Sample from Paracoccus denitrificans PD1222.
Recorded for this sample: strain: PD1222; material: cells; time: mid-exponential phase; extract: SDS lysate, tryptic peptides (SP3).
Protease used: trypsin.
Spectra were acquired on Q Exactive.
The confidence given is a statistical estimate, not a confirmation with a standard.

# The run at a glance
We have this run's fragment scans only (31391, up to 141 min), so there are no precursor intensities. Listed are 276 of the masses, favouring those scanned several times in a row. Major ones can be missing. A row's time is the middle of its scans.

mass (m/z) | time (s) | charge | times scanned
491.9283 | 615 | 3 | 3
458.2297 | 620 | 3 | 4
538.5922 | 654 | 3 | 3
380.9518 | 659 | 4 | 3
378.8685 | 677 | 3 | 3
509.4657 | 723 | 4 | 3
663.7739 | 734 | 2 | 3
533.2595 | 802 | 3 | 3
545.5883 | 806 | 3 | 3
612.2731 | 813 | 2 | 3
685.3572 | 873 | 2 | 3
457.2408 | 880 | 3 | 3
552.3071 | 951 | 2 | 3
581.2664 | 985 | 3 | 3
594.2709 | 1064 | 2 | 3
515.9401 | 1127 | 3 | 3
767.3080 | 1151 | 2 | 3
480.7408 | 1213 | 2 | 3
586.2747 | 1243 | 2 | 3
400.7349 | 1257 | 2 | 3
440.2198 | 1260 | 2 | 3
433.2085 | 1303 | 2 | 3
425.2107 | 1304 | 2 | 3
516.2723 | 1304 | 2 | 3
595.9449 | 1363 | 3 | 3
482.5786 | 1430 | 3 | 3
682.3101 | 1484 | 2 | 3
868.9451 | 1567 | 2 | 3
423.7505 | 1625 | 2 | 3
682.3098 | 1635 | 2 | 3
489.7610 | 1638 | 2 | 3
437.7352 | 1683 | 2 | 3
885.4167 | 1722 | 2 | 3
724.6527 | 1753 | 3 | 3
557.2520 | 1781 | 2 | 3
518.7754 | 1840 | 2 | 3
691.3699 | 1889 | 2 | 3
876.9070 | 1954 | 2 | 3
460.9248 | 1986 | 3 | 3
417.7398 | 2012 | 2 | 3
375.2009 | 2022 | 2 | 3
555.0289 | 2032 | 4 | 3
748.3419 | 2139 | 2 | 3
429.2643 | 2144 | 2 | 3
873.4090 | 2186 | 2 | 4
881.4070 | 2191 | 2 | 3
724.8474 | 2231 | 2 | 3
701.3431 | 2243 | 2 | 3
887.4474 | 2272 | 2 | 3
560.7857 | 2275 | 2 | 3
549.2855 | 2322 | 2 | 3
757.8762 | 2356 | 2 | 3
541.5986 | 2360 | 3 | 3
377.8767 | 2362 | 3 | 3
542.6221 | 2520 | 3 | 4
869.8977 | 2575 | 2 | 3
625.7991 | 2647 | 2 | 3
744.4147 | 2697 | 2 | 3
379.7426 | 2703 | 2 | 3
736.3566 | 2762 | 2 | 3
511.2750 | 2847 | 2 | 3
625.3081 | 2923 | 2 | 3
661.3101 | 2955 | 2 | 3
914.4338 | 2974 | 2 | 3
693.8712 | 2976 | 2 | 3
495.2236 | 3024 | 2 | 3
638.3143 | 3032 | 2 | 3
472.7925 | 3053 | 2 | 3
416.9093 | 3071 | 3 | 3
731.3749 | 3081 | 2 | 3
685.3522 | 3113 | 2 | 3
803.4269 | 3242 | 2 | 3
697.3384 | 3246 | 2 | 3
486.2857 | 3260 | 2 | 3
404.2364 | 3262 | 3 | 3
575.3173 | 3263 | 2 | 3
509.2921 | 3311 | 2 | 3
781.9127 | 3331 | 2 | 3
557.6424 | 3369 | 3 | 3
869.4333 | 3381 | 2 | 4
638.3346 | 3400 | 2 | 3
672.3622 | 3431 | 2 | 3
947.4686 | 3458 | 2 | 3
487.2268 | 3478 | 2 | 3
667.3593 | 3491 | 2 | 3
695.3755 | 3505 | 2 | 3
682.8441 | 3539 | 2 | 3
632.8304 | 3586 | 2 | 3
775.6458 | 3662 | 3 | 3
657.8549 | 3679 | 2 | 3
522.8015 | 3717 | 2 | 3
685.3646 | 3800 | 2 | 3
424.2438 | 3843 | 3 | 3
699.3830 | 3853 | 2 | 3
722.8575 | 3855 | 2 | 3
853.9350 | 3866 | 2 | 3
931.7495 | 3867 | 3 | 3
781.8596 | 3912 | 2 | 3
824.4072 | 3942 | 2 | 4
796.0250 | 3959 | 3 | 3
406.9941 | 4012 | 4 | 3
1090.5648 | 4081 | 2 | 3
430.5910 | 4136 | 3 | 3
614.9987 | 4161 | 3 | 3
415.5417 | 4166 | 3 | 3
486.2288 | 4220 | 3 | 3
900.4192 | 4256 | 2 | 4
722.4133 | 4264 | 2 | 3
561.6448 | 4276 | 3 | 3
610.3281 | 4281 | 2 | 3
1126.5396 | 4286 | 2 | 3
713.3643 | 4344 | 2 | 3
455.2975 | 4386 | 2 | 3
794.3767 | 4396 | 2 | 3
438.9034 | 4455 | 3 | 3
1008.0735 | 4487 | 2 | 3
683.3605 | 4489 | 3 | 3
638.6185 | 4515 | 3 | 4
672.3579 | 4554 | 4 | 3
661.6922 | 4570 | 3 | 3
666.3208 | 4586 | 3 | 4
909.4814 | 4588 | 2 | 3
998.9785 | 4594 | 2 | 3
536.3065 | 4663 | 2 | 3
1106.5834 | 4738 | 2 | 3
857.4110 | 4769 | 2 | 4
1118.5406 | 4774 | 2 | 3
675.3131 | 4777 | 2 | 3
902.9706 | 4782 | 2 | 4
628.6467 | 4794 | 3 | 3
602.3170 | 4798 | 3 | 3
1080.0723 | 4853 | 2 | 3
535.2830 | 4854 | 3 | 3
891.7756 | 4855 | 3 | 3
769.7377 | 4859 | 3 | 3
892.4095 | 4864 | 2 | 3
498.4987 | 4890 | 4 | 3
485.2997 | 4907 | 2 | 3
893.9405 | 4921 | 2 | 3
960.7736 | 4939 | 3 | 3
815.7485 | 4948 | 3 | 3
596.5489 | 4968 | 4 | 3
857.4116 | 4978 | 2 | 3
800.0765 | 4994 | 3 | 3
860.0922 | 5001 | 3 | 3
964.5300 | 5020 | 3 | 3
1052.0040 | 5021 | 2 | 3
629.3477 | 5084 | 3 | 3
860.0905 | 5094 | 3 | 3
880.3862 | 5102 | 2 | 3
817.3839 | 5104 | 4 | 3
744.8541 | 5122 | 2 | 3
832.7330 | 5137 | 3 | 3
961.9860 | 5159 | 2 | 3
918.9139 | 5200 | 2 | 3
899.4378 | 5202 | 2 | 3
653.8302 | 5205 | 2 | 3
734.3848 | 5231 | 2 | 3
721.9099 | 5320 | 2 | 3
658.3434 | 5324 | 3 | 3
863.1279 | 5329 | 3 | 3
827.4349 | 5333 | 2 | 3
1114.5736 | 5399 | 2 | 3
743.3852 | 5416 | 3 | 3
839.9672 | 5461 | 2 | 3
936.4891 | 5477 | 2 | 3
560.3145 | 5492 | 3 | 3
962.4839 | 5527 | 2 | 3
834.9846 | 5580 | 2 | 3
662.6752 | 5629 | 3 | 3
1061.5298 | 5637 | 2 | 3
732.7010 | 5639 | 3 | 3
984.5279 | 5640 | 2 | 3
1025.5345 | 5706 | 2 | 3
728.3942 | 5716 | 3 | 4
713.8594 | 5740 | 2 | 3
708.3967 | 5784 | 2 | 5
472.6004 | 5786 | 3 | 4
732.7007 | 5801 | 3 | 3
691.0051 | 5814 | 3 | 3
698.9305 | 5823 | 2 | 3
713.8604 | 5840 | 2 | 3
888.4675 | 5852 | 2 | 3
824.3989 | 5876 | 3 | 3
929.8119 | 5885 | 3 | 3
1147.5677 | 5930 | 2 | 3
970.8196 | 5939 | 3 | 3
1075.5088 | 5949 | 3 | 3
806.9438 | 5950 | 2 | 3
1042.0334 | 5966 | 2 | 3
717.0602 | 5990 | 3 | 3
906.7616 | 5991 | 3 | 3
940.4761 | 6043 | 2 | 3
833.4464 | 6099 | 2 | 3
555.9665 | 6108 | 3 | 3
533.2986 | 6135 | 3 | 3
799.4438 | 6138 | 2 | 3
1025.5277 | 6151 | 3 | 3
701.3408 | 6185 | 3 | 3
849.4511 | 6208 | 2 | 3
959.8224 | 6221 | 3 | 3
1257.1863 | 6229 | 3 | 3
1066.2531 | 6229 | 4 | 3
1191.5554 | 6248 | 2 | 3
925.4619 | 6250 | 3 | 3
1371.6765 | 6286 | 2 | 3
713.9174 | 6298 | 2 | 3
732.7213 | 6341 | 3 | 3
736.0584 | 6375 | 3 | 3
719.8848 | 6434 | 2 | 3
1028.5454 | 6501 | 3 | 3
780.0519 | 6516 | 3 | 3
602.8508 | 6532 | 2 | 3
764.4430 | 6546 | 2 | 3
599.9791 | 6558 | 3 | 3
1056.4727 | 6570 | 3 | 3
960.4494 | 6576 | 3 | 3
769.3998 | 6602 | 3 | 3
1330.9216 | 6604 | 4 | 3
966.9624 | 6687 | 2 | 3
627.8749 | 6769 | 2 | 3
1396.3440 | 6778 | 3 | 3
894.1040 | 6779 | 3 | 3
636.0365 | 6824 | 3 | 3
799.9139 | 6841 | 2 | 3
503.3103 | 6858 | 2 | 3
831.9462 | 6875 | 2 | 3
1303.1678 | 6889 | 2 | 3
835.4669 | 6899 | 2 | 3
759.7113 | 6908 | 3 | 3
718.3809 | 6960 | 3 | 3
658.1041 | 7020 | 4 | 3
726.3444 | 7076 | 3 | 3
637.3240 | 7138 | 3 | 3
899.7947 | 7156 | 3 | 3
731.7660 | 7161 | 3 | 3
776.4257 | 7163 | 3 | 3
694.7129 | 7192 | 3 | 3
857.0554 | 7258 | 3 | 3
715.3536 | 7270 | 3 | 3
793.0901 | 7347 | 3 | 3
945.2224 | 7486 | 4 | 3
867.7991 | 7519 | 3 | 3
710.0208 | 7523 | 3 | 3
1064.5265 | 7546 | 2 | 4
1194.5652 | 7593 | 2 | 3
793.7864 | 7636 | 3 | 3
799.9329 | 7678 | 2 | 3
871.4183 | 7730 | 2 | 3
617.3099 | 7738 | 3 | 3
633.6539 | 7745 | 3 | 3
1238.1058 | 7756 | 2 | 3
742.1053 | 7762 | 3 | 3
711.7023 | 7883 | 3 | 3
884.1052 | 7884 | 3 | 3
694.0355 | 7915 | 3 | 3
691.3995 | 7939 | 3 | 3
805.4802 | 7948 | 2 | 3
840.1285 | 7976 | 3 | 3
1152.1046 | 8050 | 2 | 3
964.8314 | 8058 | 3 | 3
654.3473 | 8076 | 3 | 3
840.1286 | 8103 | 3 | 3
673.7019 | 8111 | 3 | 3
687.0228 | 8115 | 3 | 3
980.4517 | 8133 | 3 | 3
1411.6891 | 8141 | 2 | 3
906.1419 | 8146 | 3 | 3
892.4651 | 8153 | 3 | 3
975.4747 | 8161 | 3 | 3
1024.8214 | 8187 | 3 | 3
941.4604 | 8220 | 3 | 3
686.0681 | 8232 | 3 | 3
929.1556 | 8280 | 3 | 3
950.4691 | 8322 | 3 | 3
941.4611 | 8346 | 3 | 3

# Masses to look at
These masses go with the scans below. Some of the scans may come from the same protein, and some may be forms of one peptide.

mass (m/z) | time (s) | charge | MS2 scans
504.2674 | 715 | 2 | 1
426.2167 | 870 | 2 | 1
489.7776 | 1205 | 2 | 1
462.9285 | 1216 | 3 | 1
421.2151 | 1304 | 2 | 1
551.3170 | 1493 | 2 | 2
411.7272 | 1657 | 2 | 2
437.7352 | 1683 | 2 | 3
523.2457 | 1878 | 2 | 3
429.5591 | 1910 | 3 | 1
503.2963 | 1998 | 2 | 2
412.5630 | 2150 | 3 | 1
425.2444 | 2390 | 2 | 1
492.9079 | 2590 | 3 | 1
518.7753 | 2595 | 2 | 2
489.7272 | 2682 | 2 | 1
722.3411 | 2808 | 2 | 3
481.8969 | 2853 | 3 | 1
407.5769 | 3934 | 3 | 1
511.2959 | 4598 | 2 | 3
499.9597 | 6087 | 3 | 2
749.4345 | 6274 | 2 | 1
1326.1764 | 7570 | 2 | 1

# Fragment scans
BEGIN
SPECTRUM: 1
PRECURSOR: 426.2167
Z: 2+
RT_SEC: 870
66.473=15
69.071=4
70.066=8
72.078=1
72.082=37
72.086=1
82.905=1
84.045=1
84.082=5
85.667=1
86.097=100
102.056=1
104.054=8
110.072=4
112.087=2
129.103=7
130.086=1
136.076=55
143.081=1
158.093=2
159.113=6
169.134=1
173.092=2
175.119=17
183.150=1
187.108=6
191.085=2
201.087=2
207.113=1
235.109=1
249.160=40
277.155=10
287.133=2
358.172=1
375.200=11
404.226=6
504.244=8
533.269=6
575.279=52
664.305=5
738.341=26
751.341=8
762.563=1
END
Peptide call: IYAEAER, confident
Protein: Small ribosomal subunit protein uS4 (rpsD, A1BA23)
Ions assigned:
y1 175.119
y3 375.200
y4 504.244
y5 575.279
y6 738.341
b2 277.155
y1-NH3 158.093
y2-NH3 287.133
y3-NH3 358.172
a2 249.160
internal AE-CO 173.092
internal AE 201.087
internal YA-CO 207.113
internal YA 235.109
E-H2O immonium 84.045
L/I immonium 86.097
E immonium 102.056
R-NH3 immonium 112.087
Y immonium 136.076

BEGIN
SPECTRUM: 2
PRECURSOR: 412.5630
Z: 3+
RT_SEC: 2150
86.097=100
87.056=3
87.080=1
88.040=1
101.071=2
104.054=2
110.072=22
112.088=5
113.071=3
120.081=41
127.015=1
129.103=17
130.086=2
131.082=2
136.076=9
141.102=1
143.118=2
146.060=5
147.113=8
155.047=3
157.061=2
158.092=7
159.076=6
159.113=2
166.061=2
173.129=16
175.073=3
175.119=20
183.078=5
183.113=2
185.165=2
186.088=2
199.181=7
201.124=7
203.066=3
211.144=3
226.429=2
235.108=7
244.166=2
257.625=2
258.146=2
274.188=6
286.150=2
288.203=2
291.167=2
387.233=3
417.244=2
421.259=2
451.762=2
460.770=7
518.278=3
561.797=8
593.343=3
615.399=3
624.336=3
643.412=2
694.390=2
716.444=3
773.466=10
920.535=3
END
Peptide call: LSDFGTQLRAK, confident
Protein: Small ribosomal subunit protein uS4 (rpsD, A1BA23)
Ions assigned:
y1 147.113
y5 615.399
y6 716.444
y7 773.466
y7²⁺ 387.233
y8 920.535
y8²⁺ 460.770
y9²⁺ 518.278
y10²⁺ 561.797
b2 201.124
y1-H2O 129.103
y1-NH3 130.086
y8-H2O²⁺ 451.762
b2-H2O 183.113
a2 173.129
internal GT-CO 131.082
internal GT 159.076
internal SD-CO 175.073
internal SD 203.066
L/I immonium 86.097
D immonium 88.040
Q immonium 101.071
R-NH3 immonium 112.088
F immonium 120.081

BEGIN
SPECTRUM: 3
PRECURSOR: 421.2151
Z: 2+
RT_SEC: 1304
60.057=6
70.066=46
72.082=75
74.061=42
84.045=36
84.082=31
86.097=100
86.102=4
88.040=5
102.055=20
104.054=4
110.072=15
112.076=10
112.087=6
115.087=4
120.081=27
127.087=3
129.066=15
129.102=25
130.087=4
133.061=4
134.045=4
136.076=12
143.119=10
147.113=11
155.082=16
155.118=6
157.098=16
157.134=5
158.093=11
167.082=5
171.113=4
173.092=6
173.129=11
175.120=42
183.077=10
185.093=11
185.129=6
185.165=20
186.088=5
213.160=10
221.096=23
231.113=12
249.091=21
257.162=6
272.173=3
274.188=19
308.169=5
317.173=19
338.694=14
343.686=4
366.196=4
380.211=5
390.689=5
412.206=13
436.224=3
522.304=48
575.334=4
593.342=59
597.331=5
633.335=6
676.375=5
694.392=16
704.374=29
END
Peptide call: M[Oxidation]TATFVR, confident
Protein: Small ribosomal subunit protein uS4 (rpsD, A1BA23)
Ions assigned:
y1 175.120
y2 274.188
y4 522.304
y5 593.342
y6 694.392
b2 249.091
y1-NH3 158.093
y2-NH3 257.162
y5-H2O 575.334
y6-H2O 676.375
y6-H2O²⁺ 338.694
b2-CH4SO 185.093
a2 221.096
V immonium 72.082
T immonium 74.061
M immonium 104.054
R-NH3 immonium 112.087
F immonium 120.081

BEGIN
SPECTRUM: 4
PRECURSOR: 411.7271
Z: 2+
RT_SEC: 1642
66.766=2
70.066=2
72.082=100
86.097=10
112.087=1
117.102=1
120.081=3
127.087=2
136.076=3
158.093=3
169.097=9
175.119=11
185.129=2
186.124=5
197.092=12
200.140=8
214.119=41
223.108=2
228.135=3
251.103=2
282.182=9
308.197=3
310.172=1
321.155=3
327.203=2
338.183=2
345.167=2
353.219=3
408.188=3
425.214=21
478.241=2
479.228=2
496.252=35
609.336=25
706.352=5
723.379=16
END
Peptide call: VNIASYR, confident
Protein: Small ribosomal subunit protein uS4 (rpsD, A1BA23)
Ions assigned:
y1 175.119
y2 338.183
y3 425.214
y4 496.252
y5 609.336
y6 723.379
b2 214.119
b3 327.203
y1-NH3 158.093
y2-NH3 321.155
y3-NH3 408.188
y4-H2O 478.241
y4-NH3 479.228
y6-NH3 706.352
b2-NH3 197.092
a2 186.124
internal IA 185.129
internal NI-CO 200.140
internal SY-CO 223.108
internal NI 228.135
internal SY 251.103
V immonium 72.082
L/I immonium 86.097
R-NH3 immonium 112.087
Y immonium 136.076

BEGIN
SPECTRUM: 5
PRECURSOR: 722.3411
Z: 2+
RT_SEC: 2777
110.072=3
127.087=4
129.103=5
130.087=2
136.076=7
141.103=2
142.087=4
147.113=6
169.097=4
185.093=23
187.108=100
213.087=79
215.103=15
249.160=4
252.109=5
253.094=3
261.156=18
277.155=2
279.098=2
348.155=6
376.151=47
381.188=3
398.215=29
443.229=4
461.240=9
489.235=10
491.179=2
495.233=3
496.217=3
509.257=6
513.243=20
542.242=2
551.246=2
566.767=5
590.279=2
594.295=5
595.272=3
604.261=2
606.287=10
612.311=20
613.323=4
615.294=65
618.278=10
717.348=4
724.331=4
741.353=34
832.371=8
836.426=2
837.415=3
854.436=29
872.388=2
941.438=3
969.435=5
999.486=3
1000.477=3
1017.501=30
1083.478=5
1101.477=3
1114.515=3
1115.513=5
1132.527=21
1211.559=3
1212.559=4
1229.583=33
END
Peptide call: DVPDYLEVDHNK, confident
Protein: Small ribosomal subunit protein uS4 (rpsD, A1BA23)
Ions assigned:
y1 147.113
y2 261.156
y3 398.215
y4 513.243
y5 612.311
y6 741.353
y7 854.436
y8 1017.501
y8²⁺ 509.257
y9 1132.527
y9²⁺ 566.767
y10 1229.583
y10²⁺ 615.294
b2 215.103
b7 832.371
y1-H2O 129.103
y1-NH3 130.087
y3-NH3 381.188
y4-H2O 495.233
y4-NH3 496.217
y5-H2O 594.295
y6-NH3 724.331
y7-H2O 836.426
y7-NH3 837.415
y8-H2O 999.486
y8-NH3 1000.477
y9-H2O 1114.515
y10-NH3 1212.559
y10-H2O²⁺ 606.287
a2 187.108
internal PD-CO 185.093
internal PD 213.087
internal YL-CO 249.160
internal HN 252.109
internal DH 253.094
internal YL 277.155
internal DY 279.098
internal PDY 376.151
internal PDYL 489.235
internal PDYLE 618.278
internal PDYLEV 717.348
H immonium 110.072
Y immonium 136.076

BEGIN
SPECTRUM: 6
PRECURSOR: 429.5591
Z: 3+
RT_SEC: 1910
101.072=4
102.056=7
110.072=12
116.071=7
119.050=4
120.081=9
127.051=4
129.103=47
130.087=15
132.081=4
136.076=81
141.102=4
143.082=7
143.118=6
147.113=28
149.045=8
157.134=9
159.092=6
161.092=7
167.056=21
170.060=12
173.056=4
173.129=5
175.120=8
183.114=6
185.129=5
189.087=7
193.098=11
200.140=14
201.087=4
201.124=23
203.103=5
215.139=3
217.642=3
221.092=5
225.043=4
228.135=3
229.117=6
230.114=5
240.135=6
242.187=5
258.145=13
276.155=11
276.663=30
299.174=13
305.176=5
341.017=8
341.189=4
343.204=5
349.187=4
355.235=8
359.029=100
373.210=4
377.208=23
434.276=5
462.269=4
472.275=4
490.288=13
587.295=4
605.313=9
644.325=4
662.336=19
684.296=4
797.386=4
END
Peptide call: LKGYYGDLTEK, confident
Protein: Small ribosomal subunit protein uS4 (rpsD, A1BA23)
Ions assigned:
y1 147.113
y2 276.155
y3 377.208
y4 490.288
y5 605.313
y6 662.336
y10²⁺ 587.295
b2 242.187
b4 462.269
b7 797.386
y1-H2O 129.103
y1-NH3 130.087
y2-H2O 258.145
y4-H2O 472.275
y6-H2O 644.325
b3-H2O²⁺ 141.102
a4 434.276
internal KGY 349.187
E immonium 102.056
Y immonium 136.076

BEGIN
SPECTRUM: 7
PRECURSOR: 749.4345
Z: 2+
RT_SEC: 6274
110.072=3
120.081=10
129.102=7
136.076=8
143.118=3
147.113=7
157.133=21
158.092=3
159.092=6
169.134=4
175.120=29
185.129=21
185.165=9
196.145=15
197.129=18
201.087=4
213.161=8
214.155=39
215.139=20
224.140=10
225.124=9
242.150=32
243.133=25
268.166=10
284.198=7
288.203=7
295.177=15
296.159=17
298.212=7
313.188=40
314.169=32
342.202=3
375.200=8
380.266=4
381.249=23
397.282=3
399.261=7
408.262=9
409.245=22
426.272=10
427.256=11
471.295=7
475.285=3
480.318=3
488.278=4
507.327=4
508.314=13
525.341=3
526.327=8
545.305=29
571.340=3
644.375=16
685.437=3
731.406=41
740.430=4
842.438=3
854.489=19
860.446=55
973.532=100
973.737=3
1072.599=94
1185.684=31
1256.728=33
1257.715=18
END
Peptide call: QLAIVLESVGLAER, confident
Protein: Small ribosomal subunit protein uS4 (rpsD, A1BA23)
Ions assigned:
y1 175.120
y3 375.200
y5 545.305
y6 644.375
y7 731.406
y8 860.446
y9 973.532
y10 1072.599
y11 1185.684
y12 1256.728
b2 242.150
b3 313.188
b4 426.272
b5 525.341
y1-NH3 158.092
y8-H2O 842.438
b2-H2O 224.140
b2-NH3 225.124
b3-H2O 295.177
b3-NH3 296.159
b4-H2O 408.262
b4-NH3 409.245
b5-H2O 507.327
b5-NH3 508.314
a2 214.155
precursor-H2O²⁺ 740.430
internal LA-CO 157.133
internal LA 185.129
internal IV-CO 185.165
internal AE 201.087
internal IV 213.161
internal LE-CO 215.139
internal LE 243.133
internal AIV 284.198
internal LAI 298.212
internal LAE 314.169
internal VLE 342.202
internal LAIV 397.282

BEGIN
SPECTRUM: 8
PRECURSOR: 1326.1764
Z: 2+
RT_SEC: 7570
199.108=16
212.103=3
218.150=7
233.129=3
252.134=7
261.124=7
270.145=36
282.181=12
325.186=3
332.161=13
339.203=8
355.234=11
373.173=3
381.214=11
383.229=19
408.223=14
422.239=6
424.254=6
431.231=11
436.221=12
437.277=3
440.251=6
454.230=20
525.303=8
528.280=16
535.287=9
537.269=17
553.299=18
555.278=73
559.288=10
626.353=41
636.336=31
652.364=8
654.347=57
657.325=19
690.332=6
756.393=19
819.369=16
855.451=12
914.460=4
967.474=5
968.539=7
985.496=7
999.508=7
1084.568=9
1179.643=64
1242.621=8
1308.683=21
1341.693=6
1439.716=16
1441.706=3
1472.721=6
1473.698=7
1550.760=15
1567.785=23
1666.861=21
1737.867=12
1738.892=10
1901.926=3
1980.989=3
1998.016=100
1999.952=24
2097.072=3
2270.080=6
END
Peptide call: TPALGDVPYAVQMEPNLVVEFYAK, confident
Protein: Small ribosomal subunit protein uS4 (rpsD, A1BA23)
Ions assigned:
y2 218.150
y3 381.214
y4 528.280
y5 657.325
y6 756.393
y8 968.539
y10 1179.643
y11 1308.683
y12 1439.716
y13 1567.785
y14 1666.861
y17 1998.016
y17²⁺ 999.508
y18 2097.072
b2 199.108
b3 270.145
b4 383.229
b5 440.251
b6 555.278
b7 654.347
b9 914.460
b10 985.496
b11 1084.568
b14 1472.721
y13-NH3 1550.760
y17-NH3 1980.989
b3-H2O 252.134
b5-H2O 422.239
b6-H2O 537.269
b7-H2O 636.336
a4 355.234
a7 626.353
internal PN 212.103
internal PY-CO 233.129
internal PY 261.124
internal PAL 282.181
internal PNL 325.186
internal PYA 332.161
internal PALG 339.203
internal PNLV 424.254
internal VPYA 431.231
internal EPNL 454.230
internal PALGDV 553.299
internal PYAVQ 559.288
internal PNLVVE 652.364
internal PYAVQM 690.332

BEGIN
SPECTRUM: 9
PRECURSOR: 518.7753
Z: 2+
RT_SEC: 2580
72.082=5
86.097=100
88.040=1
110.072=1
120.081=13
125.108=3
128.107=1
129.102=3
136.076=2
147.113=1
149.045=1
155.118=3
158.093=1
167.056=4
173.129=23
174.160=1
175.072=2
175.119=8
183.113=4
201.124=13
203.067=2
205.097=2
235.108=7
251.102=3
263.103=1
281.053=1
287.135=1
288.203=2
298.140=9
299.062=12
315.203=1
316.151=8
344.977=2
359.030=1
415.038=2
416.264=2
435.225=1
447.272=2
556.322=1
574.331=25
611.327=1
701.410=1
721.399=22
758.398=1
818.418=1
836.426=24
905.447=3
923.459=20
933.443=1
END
Compared with scan 2, this peptide measures about 199.13 Da lighter. Shared peaks include that scan's b2. Shifted by that mass: that scan's y5 to 416.264 (y3 here), y7 to 574.331 (y5 here), y8 to 721.399 (y6 here).
Peptide call: LSDFGTQLR, confident
Protein: Small ribosomal subunit protein uS4 (rpsD, A1BA23)
Ions assigned:
y1 175.119
y2 288.203
y3 416.264
y5 574.331
y6 721.399
y7 836.426
y8 923.459
b2 201.124
b3 316.151
y1-NH3 158.093
y5-H2O 556.322
y7-H2O 818.418
y8-H2O 905.447
b2-H2O 183.113
b3-H2O 298.140
a2 173.129
internal SD-CO 175.072
internal SD 203.067
internal FG 205.097
internal DF-CO 235.108
internal DF 263.103
internal GTQ 287.135
L/I immonium 86.097
D immonium 88.040
F immonium 120.081

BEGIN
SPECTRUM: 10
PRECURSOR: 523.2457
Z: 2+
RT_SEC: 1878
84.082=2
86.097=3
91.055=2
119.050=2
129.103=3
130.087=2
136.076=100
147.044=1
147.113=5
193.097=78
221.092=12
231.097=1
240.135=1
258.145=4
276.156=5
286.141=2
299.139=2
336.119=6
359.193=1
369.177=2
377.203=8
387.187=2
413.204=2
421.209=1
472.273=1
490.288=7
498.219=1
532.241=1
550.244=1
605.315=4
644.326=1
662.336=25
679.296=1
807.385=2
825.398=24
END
Against scan 6, this peptide measures about 241.18 Da lighter. Recurring here: scan 6's y1, y2, y3, y4, y5 and y6. Moved by the same mass: that scan's b4 to 221.092 (b2 here).
Peptide call: GYYGDLTEK, confident
Protein: Small ribosomal subunit protein uS4 (rpsD, A1BA23)
Ions assigned:
y1 147.113
y2 276.156
y3 377.203
y4 490.288
y5 605.315
y6 662.336
y7 825.398
y7²⁺ 413.204
b2 221.092
y1-H2O 129.103
y1-NH3 130.087
y2-H2O 258.145
y3-H2O 359.193
y4-H2O 472.273
y6-H2O 644.326
y7-H2O 807.385
a2 193.097
internal TE 231.097
internal GDL 286.141
internal YGD 336.119
internal GDLT 387.187
K-NH3 immonium 84.082
L/I immonium 86.097
Y immonium 136.076

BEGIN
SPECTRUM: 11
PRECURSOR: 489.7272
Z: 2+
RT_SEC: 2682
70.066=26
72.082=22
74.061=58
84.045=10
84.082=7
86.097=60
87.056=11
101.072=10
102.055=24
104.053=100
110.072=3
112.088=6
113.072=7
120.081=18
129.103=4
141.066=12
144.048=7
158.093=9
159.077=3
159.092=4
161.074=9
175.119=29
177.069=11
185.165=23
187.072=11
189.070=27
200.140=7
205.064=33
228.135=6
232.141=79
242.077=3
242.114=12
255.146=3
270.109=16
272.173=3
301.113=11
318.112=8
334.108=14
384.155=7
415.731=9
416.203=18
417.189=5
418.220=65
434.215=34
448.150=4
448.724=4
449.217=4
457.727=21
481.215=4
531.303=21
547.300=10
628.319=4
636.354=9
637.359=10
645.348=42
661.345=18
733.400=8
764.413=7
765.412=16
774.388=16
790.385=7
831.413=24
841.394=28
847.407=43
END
Peptide call: M[Oxidation]GENIWGR, confident
Protein: Small ribosomal subunit protein uS4 (rpsD, A1BA23)
Ions assigned:
y1 175.119
y2 232.141
y3 418.220
y4 531.303
y5 645.348
y6 774.388
y7 831.413
b2 205.064
b3 334.108
b4 448.150
y1-NH3 158.093
y5-NH3 628.319
b2-CH4SO 141.066
b3-CH4SO 270.109
b4-CH4SO 384.155
a2 177.069
precursor-CH4SO²⁺ 457.727
precursor-NH3²⁺ 481.215
internal GE-CO 159.077
internal GE 187.072
internal NI-CO 200.140
internal NI 228.135
internal GEN 301.113
E-H2O immonium 84.045
L/I immonium 86.097
N immonium 87.056
E immonium 102.055
M immonium 104.053
R-NH3 immonium 112.088
W immonium 159.092

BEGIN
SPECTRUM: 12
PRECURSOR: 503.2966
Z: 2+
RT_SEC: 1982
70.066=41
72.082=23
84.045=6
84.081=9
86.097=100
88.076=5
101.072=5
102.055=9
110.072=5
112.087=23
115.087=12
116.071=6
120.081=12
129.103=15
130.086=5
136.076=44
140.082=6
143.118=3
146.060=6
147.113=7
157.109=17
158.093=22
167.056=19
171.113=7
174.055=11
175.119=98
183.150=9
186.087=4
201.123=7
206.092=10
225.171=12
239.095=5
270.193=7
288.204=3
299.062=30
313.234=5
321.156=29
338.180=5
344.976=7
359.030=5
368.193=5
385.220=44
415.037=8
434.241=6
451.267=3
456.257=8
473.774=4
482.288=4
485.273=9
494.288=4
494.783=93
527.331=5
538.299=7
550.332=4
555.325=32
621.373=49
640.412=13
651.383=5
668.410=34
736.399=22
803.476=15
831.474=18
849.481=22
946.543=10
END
Peptide call: RLDAVIYR, confident
Protein: Small ribosomal subunit protein uS4 (rpsD, A1BA23)
Ions assigned:
y1 175.119
y2 338.180
y3 451.267
y4 550.332
y5 621.373
y6 736.399
y7 849.481
b2 270.193
b3 385.220
b4 456.257
b5 555.325
b6 668.410
b7 831.474
y1-H2O 157.109
y1-NH3 158.093
y2-NH3 321.156
y3-NH3 434.241
b3-NH3 368.193
b5-NH3 538.299
b6-NH3 651.383
a5 527.331
a6 640.412
a7 803.476
precursor-H2O²⁺ 494.288
precursor-NH3²⁺ 494.783
internal AV-CO 143.118
internal AV 171.113
V immonium 72.082
L/I immonium 86.097
R-NH3 immonium 112.087
Y immonium 136.076

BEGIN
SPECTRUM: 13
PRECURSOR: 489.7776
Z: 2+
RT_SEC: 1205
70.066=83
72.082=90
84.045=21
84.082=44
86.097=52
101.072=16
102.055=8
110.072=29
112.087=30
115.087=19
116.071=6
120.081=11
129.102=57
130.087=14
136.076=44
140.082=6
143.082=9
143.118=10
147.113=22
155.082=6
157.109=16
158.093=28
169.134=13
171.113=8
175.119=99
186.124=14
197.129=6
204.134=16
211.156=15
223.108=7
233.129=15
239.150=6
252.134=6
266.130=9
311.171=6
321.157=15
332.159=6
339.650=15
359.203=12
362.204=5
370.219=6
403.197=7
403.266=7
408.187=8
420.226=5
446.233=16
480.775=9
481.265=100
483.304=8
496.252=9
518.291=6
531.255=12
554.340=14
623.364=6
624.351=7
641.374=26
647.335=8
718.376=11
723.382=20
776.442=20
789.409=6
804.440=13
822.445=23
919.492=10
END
Compared with scan 4, this peptide measures about 156.10 Da heavier. The peaks in common include that scan's y1, y4 and y6. Shifted by that mass: scan 4's b2 to 370.219 (b3 here), b3 to 483.304 (b4 here).
Peptide call: RVNIASYR, confident
Protein: Small ribosomal subunit protein uS4 (rpsD, A1BA23)
Ions assigned:
y1 175.119
y4 496.252
y6 723.382
y7 822.445
b3 370.219
b4 483.304
b5 554.340
b6 641.374
b7 804.440
y1-H2O 157.109
y1-NH3 158.093
y2-NH3 321.157
y3-NH3 408.187
b2-NH3 239.150
b6-H2O 623.364
b6-NH3 624.351
a7 776.442
precursor-H2O²⁺ 480.775
precursor-NH3²⁺ 481.265
V immonium 72.082
L/I immonium 86.097
R-NH3 immonium 112.087
Y immonium 136.076

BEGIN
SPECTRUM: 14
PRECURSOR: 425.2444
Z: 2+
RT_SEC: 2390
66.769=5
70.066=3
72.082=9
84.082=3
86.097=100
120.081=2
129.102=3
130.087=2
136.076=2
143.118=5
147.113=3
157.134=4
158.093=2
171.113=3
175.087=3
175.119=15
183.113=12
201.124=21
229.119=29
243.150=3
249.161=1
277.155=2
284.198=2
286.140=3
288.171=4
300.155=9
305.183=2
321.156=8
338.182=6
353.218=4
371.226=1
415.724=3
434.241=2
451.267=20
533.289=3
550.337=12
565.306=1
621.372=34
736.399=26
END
Compared with scan 12, the neutral mass is about 156.10 Da lighter. Recurring here: scan 12's y1, y2, y3, y4, y5 and y6. Shifted by that mass: scan 12's b3 to 229.119 (b2 here), b4 to 300.155 (b3 here).
Peptide call: LDAVIYR, confident
Protein: Small ribosomal subunit protein uS4 (rpsD, A1BA23)
Ions assigned:
y1 175.119
y2 338.182
y3 451.267
y4 550.337
y5 621.372
y6 736.399
b2 229.119
b3 300.155
y1-NH3 158.093
y2-NH3 321.156
y3-NH3 434.241
a2 201.124
internal AV-CO 143.118
internal AV 171.113
internal IY-CO 249.161
internal IY 277.155
internal AVI 284.198
internal DAV 286.140
V immonium 72.082
L/I immonium 86.097
Y immonium 136.076

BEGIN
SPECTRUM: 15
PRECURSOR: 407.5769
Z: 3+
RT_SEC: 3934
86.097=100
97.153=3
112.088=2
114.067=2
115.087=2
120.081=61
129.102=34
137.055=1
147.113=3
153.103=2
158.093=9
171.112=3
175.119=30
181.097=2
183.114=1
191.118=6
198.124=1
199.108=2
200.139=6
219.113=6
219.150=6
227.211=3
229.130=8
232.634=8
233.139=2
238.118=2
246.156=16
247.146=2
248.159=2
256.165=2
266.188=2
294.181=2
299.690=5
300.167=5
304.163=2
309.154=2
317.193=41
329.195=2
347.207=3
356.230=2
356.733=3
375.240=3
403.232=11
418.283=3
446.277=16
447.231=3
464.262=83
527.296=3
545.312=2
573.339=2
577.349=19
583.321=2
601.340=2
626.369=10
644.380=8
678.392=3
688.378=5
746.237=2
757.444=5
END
Peptide call: AKFVPTIFAAR, confident
Protein: Small ribosomal subunit protein uS4 (rpsD, A1BA23)
Ions assigned:
y1 175.119
y2 246.156
y3 317.193
y4 464.262
y4²⁺ 232.634
y5 577.349
y6 678.392
b2 200.139
b3 347.207
b4 446.277
b6 644.380
y1-NH3 158.093
y2-NH3 229.130
y3-NH3 300.167
y4-NH3 447.231
y7-H2O 757.444
b2-NH3 183.114
b3-H2O 329.195
b6-H2O 626.369
a4 418.283
internal PT-CO 171.112
internal PT-H2O 181.097
internal FA-CO 191.118
internal PT 199.108
internal FA 219.113
internal FV-CO 219.150
internal FV 247.146
internal KFV 375.240
internal IFAA 403.232
L/I immonium 86.097
R-NH3 immonium 112.088
F immonium 120.081

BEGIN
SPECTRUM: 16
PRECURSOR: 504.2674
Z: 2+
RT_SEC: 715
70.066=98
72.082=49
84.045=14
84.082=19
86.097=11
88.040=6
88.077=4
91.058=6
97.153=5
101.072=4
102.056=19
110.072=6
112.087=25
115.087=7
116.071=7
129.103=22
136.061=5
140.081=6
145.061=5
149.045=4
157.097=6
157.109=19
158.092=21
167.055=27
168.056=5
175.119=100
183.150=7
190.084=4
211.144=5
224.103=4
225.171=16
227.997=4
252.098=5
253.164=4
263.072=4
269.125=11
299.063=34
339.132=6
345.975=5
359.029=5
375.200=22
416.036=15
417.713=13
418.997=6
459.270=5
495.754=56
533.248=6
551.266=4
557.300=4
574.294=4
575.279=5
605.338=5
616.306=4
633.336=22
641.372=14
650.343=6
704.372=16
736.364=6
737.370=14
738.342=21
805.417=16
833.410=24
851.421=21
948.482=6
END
Relative to scan 1, the neutral mass is about 156.10 Da heavier. The peaks in common include scan 1's y1, y3, y5 and y6.
Peptide call: RIYAEAER, confident
Protein: Small ribosomal subunit protein uS4 (rpsD, A1BA23)
Ions assigned:
y1 175.119
y3 375.200
y5 575.279
y6 738.342
y7 851.421
b5 633.336
b6 704.372
b7 833.410
y1-H2O 157.109
y1-NH3 158.092
b2-NH3 253.164
b5-NH3 616.306
a5 605.338
a7 805.417
precursor-NH3²⁺ 495.754
E-H2O immonium 84.045
L/I immonium 86.097
E immonium 102.056
R-NH3 immonium 112.087

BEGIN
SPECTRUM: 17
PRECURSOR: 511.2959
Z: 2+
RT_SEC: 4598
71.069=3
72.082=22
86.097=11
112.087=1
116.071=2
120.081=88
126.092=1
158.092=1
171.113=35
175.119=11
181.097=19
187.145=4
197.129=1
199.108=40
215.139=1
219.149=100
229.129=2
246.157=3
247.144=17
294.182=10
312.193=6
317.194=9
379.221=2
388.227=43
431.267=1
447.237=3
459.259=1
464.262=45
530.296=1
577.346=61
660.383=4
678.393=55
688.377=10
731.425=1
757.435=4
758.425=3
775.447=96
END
Against scan 15, the neutral mass is about 199.13 Da lighter. Recurring here: scan 15's y1, y2, y3, y4, y5 and y6. Moved by the same mass: scan 15's b4 to 247.144 (b2 here).
Peptide call: FVPTIFAAR, confident
Protein: Small ribosomal subunit protein uS4 (rpsD, A1BA23)
Ions assigned:
y1 175.119
y2 246.157
y3 317.194
y4 464.262
y5 577.346
y6 678.393
y7 775.447
y7²⁺ 388.227
b2 247.144
y1-NH3 158.092
y4-NH3 447.237
y6-H2O 660.383
y7-H2O 757.435
y7-H2O²⁺ 379.221
b7-H2O 758.425
a2 219.149
internal PT-CO 171.113
internal PT-H2O 181.097
internal TI-CO 187.145
internal VP 197.129
internal PT 199.108
internal TI 215.139
internal PTI-H2O 294.182
internal PTI 312.193
internal PTIF 459.259
internal PTIFA 530.296
V immonium 72.082
L/I immonium 86.097
R-NH3 immonium 112.087
F immonium 120.081

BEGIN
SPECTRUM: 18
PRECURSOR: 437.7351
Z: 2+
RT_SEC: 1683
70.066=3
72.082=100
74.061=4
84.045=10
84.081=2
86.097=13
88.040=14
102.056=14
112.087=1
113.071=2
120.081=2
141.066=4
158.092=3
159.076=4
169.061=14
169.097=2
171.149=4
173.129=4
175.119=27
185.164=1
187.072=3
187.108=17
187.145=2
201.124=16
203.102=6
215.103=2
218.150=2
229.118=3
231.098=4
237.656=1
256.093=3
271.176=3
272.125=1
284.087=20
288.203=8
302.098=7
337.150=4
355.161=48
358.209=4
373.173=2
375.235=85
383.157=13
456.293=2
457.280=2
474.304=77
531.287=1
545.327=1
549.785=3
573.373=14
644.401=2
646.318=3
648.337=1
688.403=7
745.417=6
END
Peptide call: EGDVVSIR, confident
Protein: Small ribosomal subunit protein uS4 (rpsD, A1BA23)
Ions assigned:
y1 175.119
y2 288.203
y3 375.235
y4 474.304
y4²⁺ 237.656
y5 573.373
y6 688.403
y7 745.417
b2 187.072
b3 302.098
y1-NH3 158.092
y2-NH3 271.176
y3-NH3 358.209
y4-H2O 456.293
y4-NH3 457.280
b2-H2O 169.061
b3-H2O 284.087
b4-H2O 383.157
a1 102.056
a2 159.076
internal VS-H2O 169.097
internal SI-CO 173.129
internal VS 187.108
internal SI 201.124
internal DV 215.103
internal GDV 272.125
V immonium 72.082
E-H2O immonium 84.045
L/I immonium 86.097
D immonium 88.040
R-NH3 immonium 112.087

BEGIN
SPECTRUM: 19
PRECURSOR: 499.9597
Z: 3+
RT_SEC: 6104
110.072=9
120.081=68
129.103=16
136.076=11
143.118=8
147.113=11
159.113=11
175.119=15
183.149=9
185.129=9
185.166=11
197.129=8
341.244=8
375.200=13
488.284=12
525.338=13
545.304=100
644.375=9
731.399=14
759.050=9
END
Same neutral mass as scan 7, at another charge, but 3 min earlier. Recurring here: scan 7's b5, y1, y3, y5, y6 and y7.
Peptide call: QLAIVLESVGLAER, confident
Protein: Small ribosomal subunit protein uS4 (rpsD, A1BA23)
Ions assigned:
y1 175.119
y3 375.200
y4 488.284
y5 545.304
y6 644.375
y7 731.399
b5 525.338
internal LA 185.129

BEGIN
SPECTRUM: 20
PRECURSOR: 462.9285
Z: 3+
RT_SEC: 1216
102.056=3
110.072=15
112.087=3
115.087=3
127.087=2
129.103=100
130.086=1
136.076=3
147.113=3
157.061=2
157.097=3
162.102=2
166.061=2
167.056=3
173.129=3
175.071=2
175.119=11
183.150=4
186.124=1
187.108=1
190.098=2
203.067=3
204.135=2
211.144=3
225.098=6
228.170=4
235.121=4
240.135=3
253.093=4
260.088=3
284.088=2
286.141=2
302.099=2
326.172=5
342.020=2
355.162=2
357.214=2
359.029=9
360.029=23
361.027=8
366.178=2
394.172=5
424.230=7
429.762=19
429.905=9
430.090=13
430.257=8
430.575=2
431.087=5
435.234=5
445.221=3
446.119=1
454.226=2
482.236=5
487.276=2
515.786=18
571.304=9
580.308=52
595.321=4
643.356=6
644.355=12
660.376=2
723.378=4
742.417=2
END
Peptide call: VKEGDVVSIRER, confident
Protein: Small ribosomal subunit protein uS4 (rpsD, A1BA23)
Ions assigned:
y1 175.119
y5 660.376
y7²⁺ 429.762
y8²⁺ 487.276
y9²⁺ 515.786
y10²⁺ 580.308
y11²⁺ 644.355
y11³⁺ 429.905
b2 228.170
b3 357.214
y5-NH3 643.356
y6-NH3 742.417
y10-H2O²⁺ 571.304
b2-NH3 211.144
internal EGD-H2O 284.088
internal EGD 302.099
E immonium 102.056
R-NH3 immonium 112.087

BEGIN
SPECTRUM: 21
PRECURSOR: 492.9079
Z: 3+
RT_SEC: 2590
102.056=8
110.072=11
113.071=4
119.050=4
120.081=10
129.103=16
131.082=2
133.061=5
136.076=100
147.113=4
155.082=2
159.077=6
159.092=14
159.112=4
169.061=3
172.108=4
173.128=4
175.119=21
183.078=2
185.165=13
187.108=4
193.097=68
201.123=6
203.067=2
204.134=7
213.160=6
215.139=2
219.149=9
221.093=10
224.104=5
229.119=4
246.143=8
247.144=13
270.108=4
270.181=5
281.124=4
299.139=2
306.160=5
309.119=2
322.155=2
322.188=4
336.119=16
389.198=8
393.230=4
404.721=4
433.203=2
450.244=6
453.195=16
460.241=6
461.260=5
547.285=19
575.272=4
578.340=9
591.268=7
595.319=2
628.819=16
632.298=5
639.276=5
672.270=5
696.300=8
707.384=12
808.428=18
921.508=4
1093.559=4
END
Compared with scan 10, the neutral mass is about 431.23 Da heavier. Shared peaks include scan 10's b2. Moved by the same mass: scan 10's y1 to 578.340 (y4 here), y2 to 707.384 (y5 here), y3 to 808.428 (y6 here), y4 to 921.508 (y7 here), y6 to 1093.559 (y9 here).
Peptide call: GYYGDLTEKQFR, confident
Protein: Small ribosomal subunit protein uS4 (rpsD, A1BA23)
Ions assigned:
y1 175.119
y2 322.188
y3 450.244
y4 578.340
y5 707.384
y6 808.428
y6²⁺ 404.721
y7 921.508
y7²⁺ 461.260
y9 1093.559
y9²⁺ 547.285
y10²⁺ 628.819
b2 221.093
a2 193.097
internal DL-CO 201.123
internal LT 215.139
internal DL 229.119
internal YGD 336.119
E immonium 102.056
F immonium 120.081
Y immonium 136.076

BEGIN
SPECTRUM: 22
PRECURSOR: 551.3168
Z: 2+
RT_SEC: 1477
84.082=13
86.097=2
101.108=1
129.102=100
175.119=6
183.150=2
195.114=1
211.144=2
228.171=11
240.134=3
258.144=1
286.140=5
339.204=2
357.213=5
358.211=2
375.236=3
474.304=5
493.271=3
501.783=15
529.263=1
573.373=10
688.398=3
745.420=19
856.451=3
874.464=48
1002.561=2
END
Compared with scan 18, this peptide measures about 227.16 Da heavier. Recurring here: that scan's y1, y3, y4, y5, y6 and y7. Shifted by that mass: scan 18's b3 to 529.263 (b5 here).
Peptide call: VKEGDVVSIR, confident
Protein: Small ribosomal subunit protein uS4 (rpsD, A1BA23)
Ions assigned:
y1 175.119
y3 375.236
y4 474.304
y5 573.373
y6 688.398
y7 745.420
y8 874.464
y9 1002.561
y9²⁺ 501.783
b2 228.171
b3 357.213
b5 529.263
y3-NH3 358.211
y8-H2O 856.451
y9-NH3²⁺ 493.271
b2-NH3 211.144
b3-H2O 339.204
internal KE-H2O 240.134
internal KE 258.144
K-NH3 immonium 84.082
L/I immonium 86.097
K immonium 101.108

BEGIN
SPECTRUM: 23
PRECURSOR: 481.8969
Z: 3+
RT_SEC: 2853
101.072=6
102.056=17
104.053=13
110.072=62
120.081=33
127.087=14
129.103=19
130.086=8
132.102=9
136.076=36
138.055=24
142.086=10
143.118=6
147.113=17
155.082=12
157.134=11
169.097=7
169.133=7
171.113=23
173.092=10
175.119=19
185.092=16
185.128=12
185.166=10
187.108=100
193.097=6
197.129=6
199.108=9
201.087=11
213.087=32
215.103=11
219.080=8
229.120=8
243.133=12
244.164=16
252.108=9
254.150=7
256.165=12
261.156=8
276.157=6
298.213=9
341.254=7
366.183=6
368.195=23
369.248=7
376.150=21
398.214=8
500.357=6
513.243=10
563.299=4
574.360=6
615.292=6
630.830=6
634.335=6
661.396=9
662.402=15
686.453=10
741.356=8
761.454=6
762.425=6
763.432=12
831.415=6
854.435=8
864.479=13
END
Same neutral mass as scan 5, at another charge. Shared peaks include scan 5's b2, y1, y2, y3, y4, y6, y7 and y10²⁺.
Peptide call: DVPDYLEVDHNK, confident
Protein: Small ribosomal subunit protein uS4 (rpsD, A1BA23)
Ions assigned:
y1 147.113
y2 261.156
y3 398.214
y4 513.243
y6 741.356
y7 854.435
y10²⁺ 615.292
b2 215.103
y1-H2O 129.103
y1-NH3 130.086
a2 187.108
internal PDY 376.150
E immonium 102.056
H immonium 110.072
Y immonium 136.076

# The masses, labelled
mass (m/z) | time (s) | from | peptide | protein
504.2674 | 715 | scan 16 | RIYAEAER | rpsD
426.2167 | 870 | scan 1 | IYAEAER | rpsD
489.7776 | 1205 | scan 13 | RVNIASYR | rpsD
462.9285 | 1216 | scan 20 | VKEGDVVSIRER | rpsD
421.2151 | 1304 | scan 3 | M[Oxidation]TATFVR | rpsD
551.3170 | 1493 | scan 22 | VKEGDVVSIR | rpsD
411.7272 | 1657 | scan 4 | VNIASYR | rpsD
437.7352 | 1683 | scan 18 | EGDVVSIR | rpsD
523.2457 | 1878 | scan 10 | GYYGDLTEK | rpsD
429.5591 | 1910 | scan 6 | LKGYYGDLTEK | rpsD
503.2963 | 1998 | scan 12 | RLDAVIYR | rpsD
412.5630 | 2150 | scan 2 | LSDFGTQLRAK | rpsD
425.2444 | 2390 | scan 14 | LDAVIYR | rpsD
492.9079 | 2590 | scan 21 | GYYGDLTEKQFR | rpsD
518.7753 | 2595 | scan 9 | LSDFGTQLR | rpsD
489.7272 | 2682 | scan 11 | M[Oxidation]GENIWGR | rpsD
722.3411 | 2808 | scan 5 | DVPDYLEVDHNK | rpsD
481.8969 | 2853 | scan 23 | DVPDYLEVDHNK | rpsD
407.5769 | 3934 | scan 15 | AKFVPTIFAAR | rpsD
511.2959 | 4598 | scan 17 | FVPTIFAAR | rpsD
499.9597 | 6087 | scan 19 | QLAIVLESVGLAER | rpsD
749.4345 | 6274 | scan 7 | QLAIVLESVGLAER | rpsD
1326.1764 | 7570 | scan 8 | TPALGDVPYAVQMEPNLVVEFYAK | rpsD

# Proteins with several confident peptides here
- Scans 1, 2, 3, 4, 5, 6, 7, 8, 9, 10, 11, 12, 13, 14, 15, 16, 17, 18, 19, 20, 21, 22 and 23: 21 peptides of Small ribosomal subunit protein uS4 (rpsD, A1BA23). These scans cover residues 15-22, 45-55, 58-79, 95-113, 127-146 and 149-205 of its 206 residues.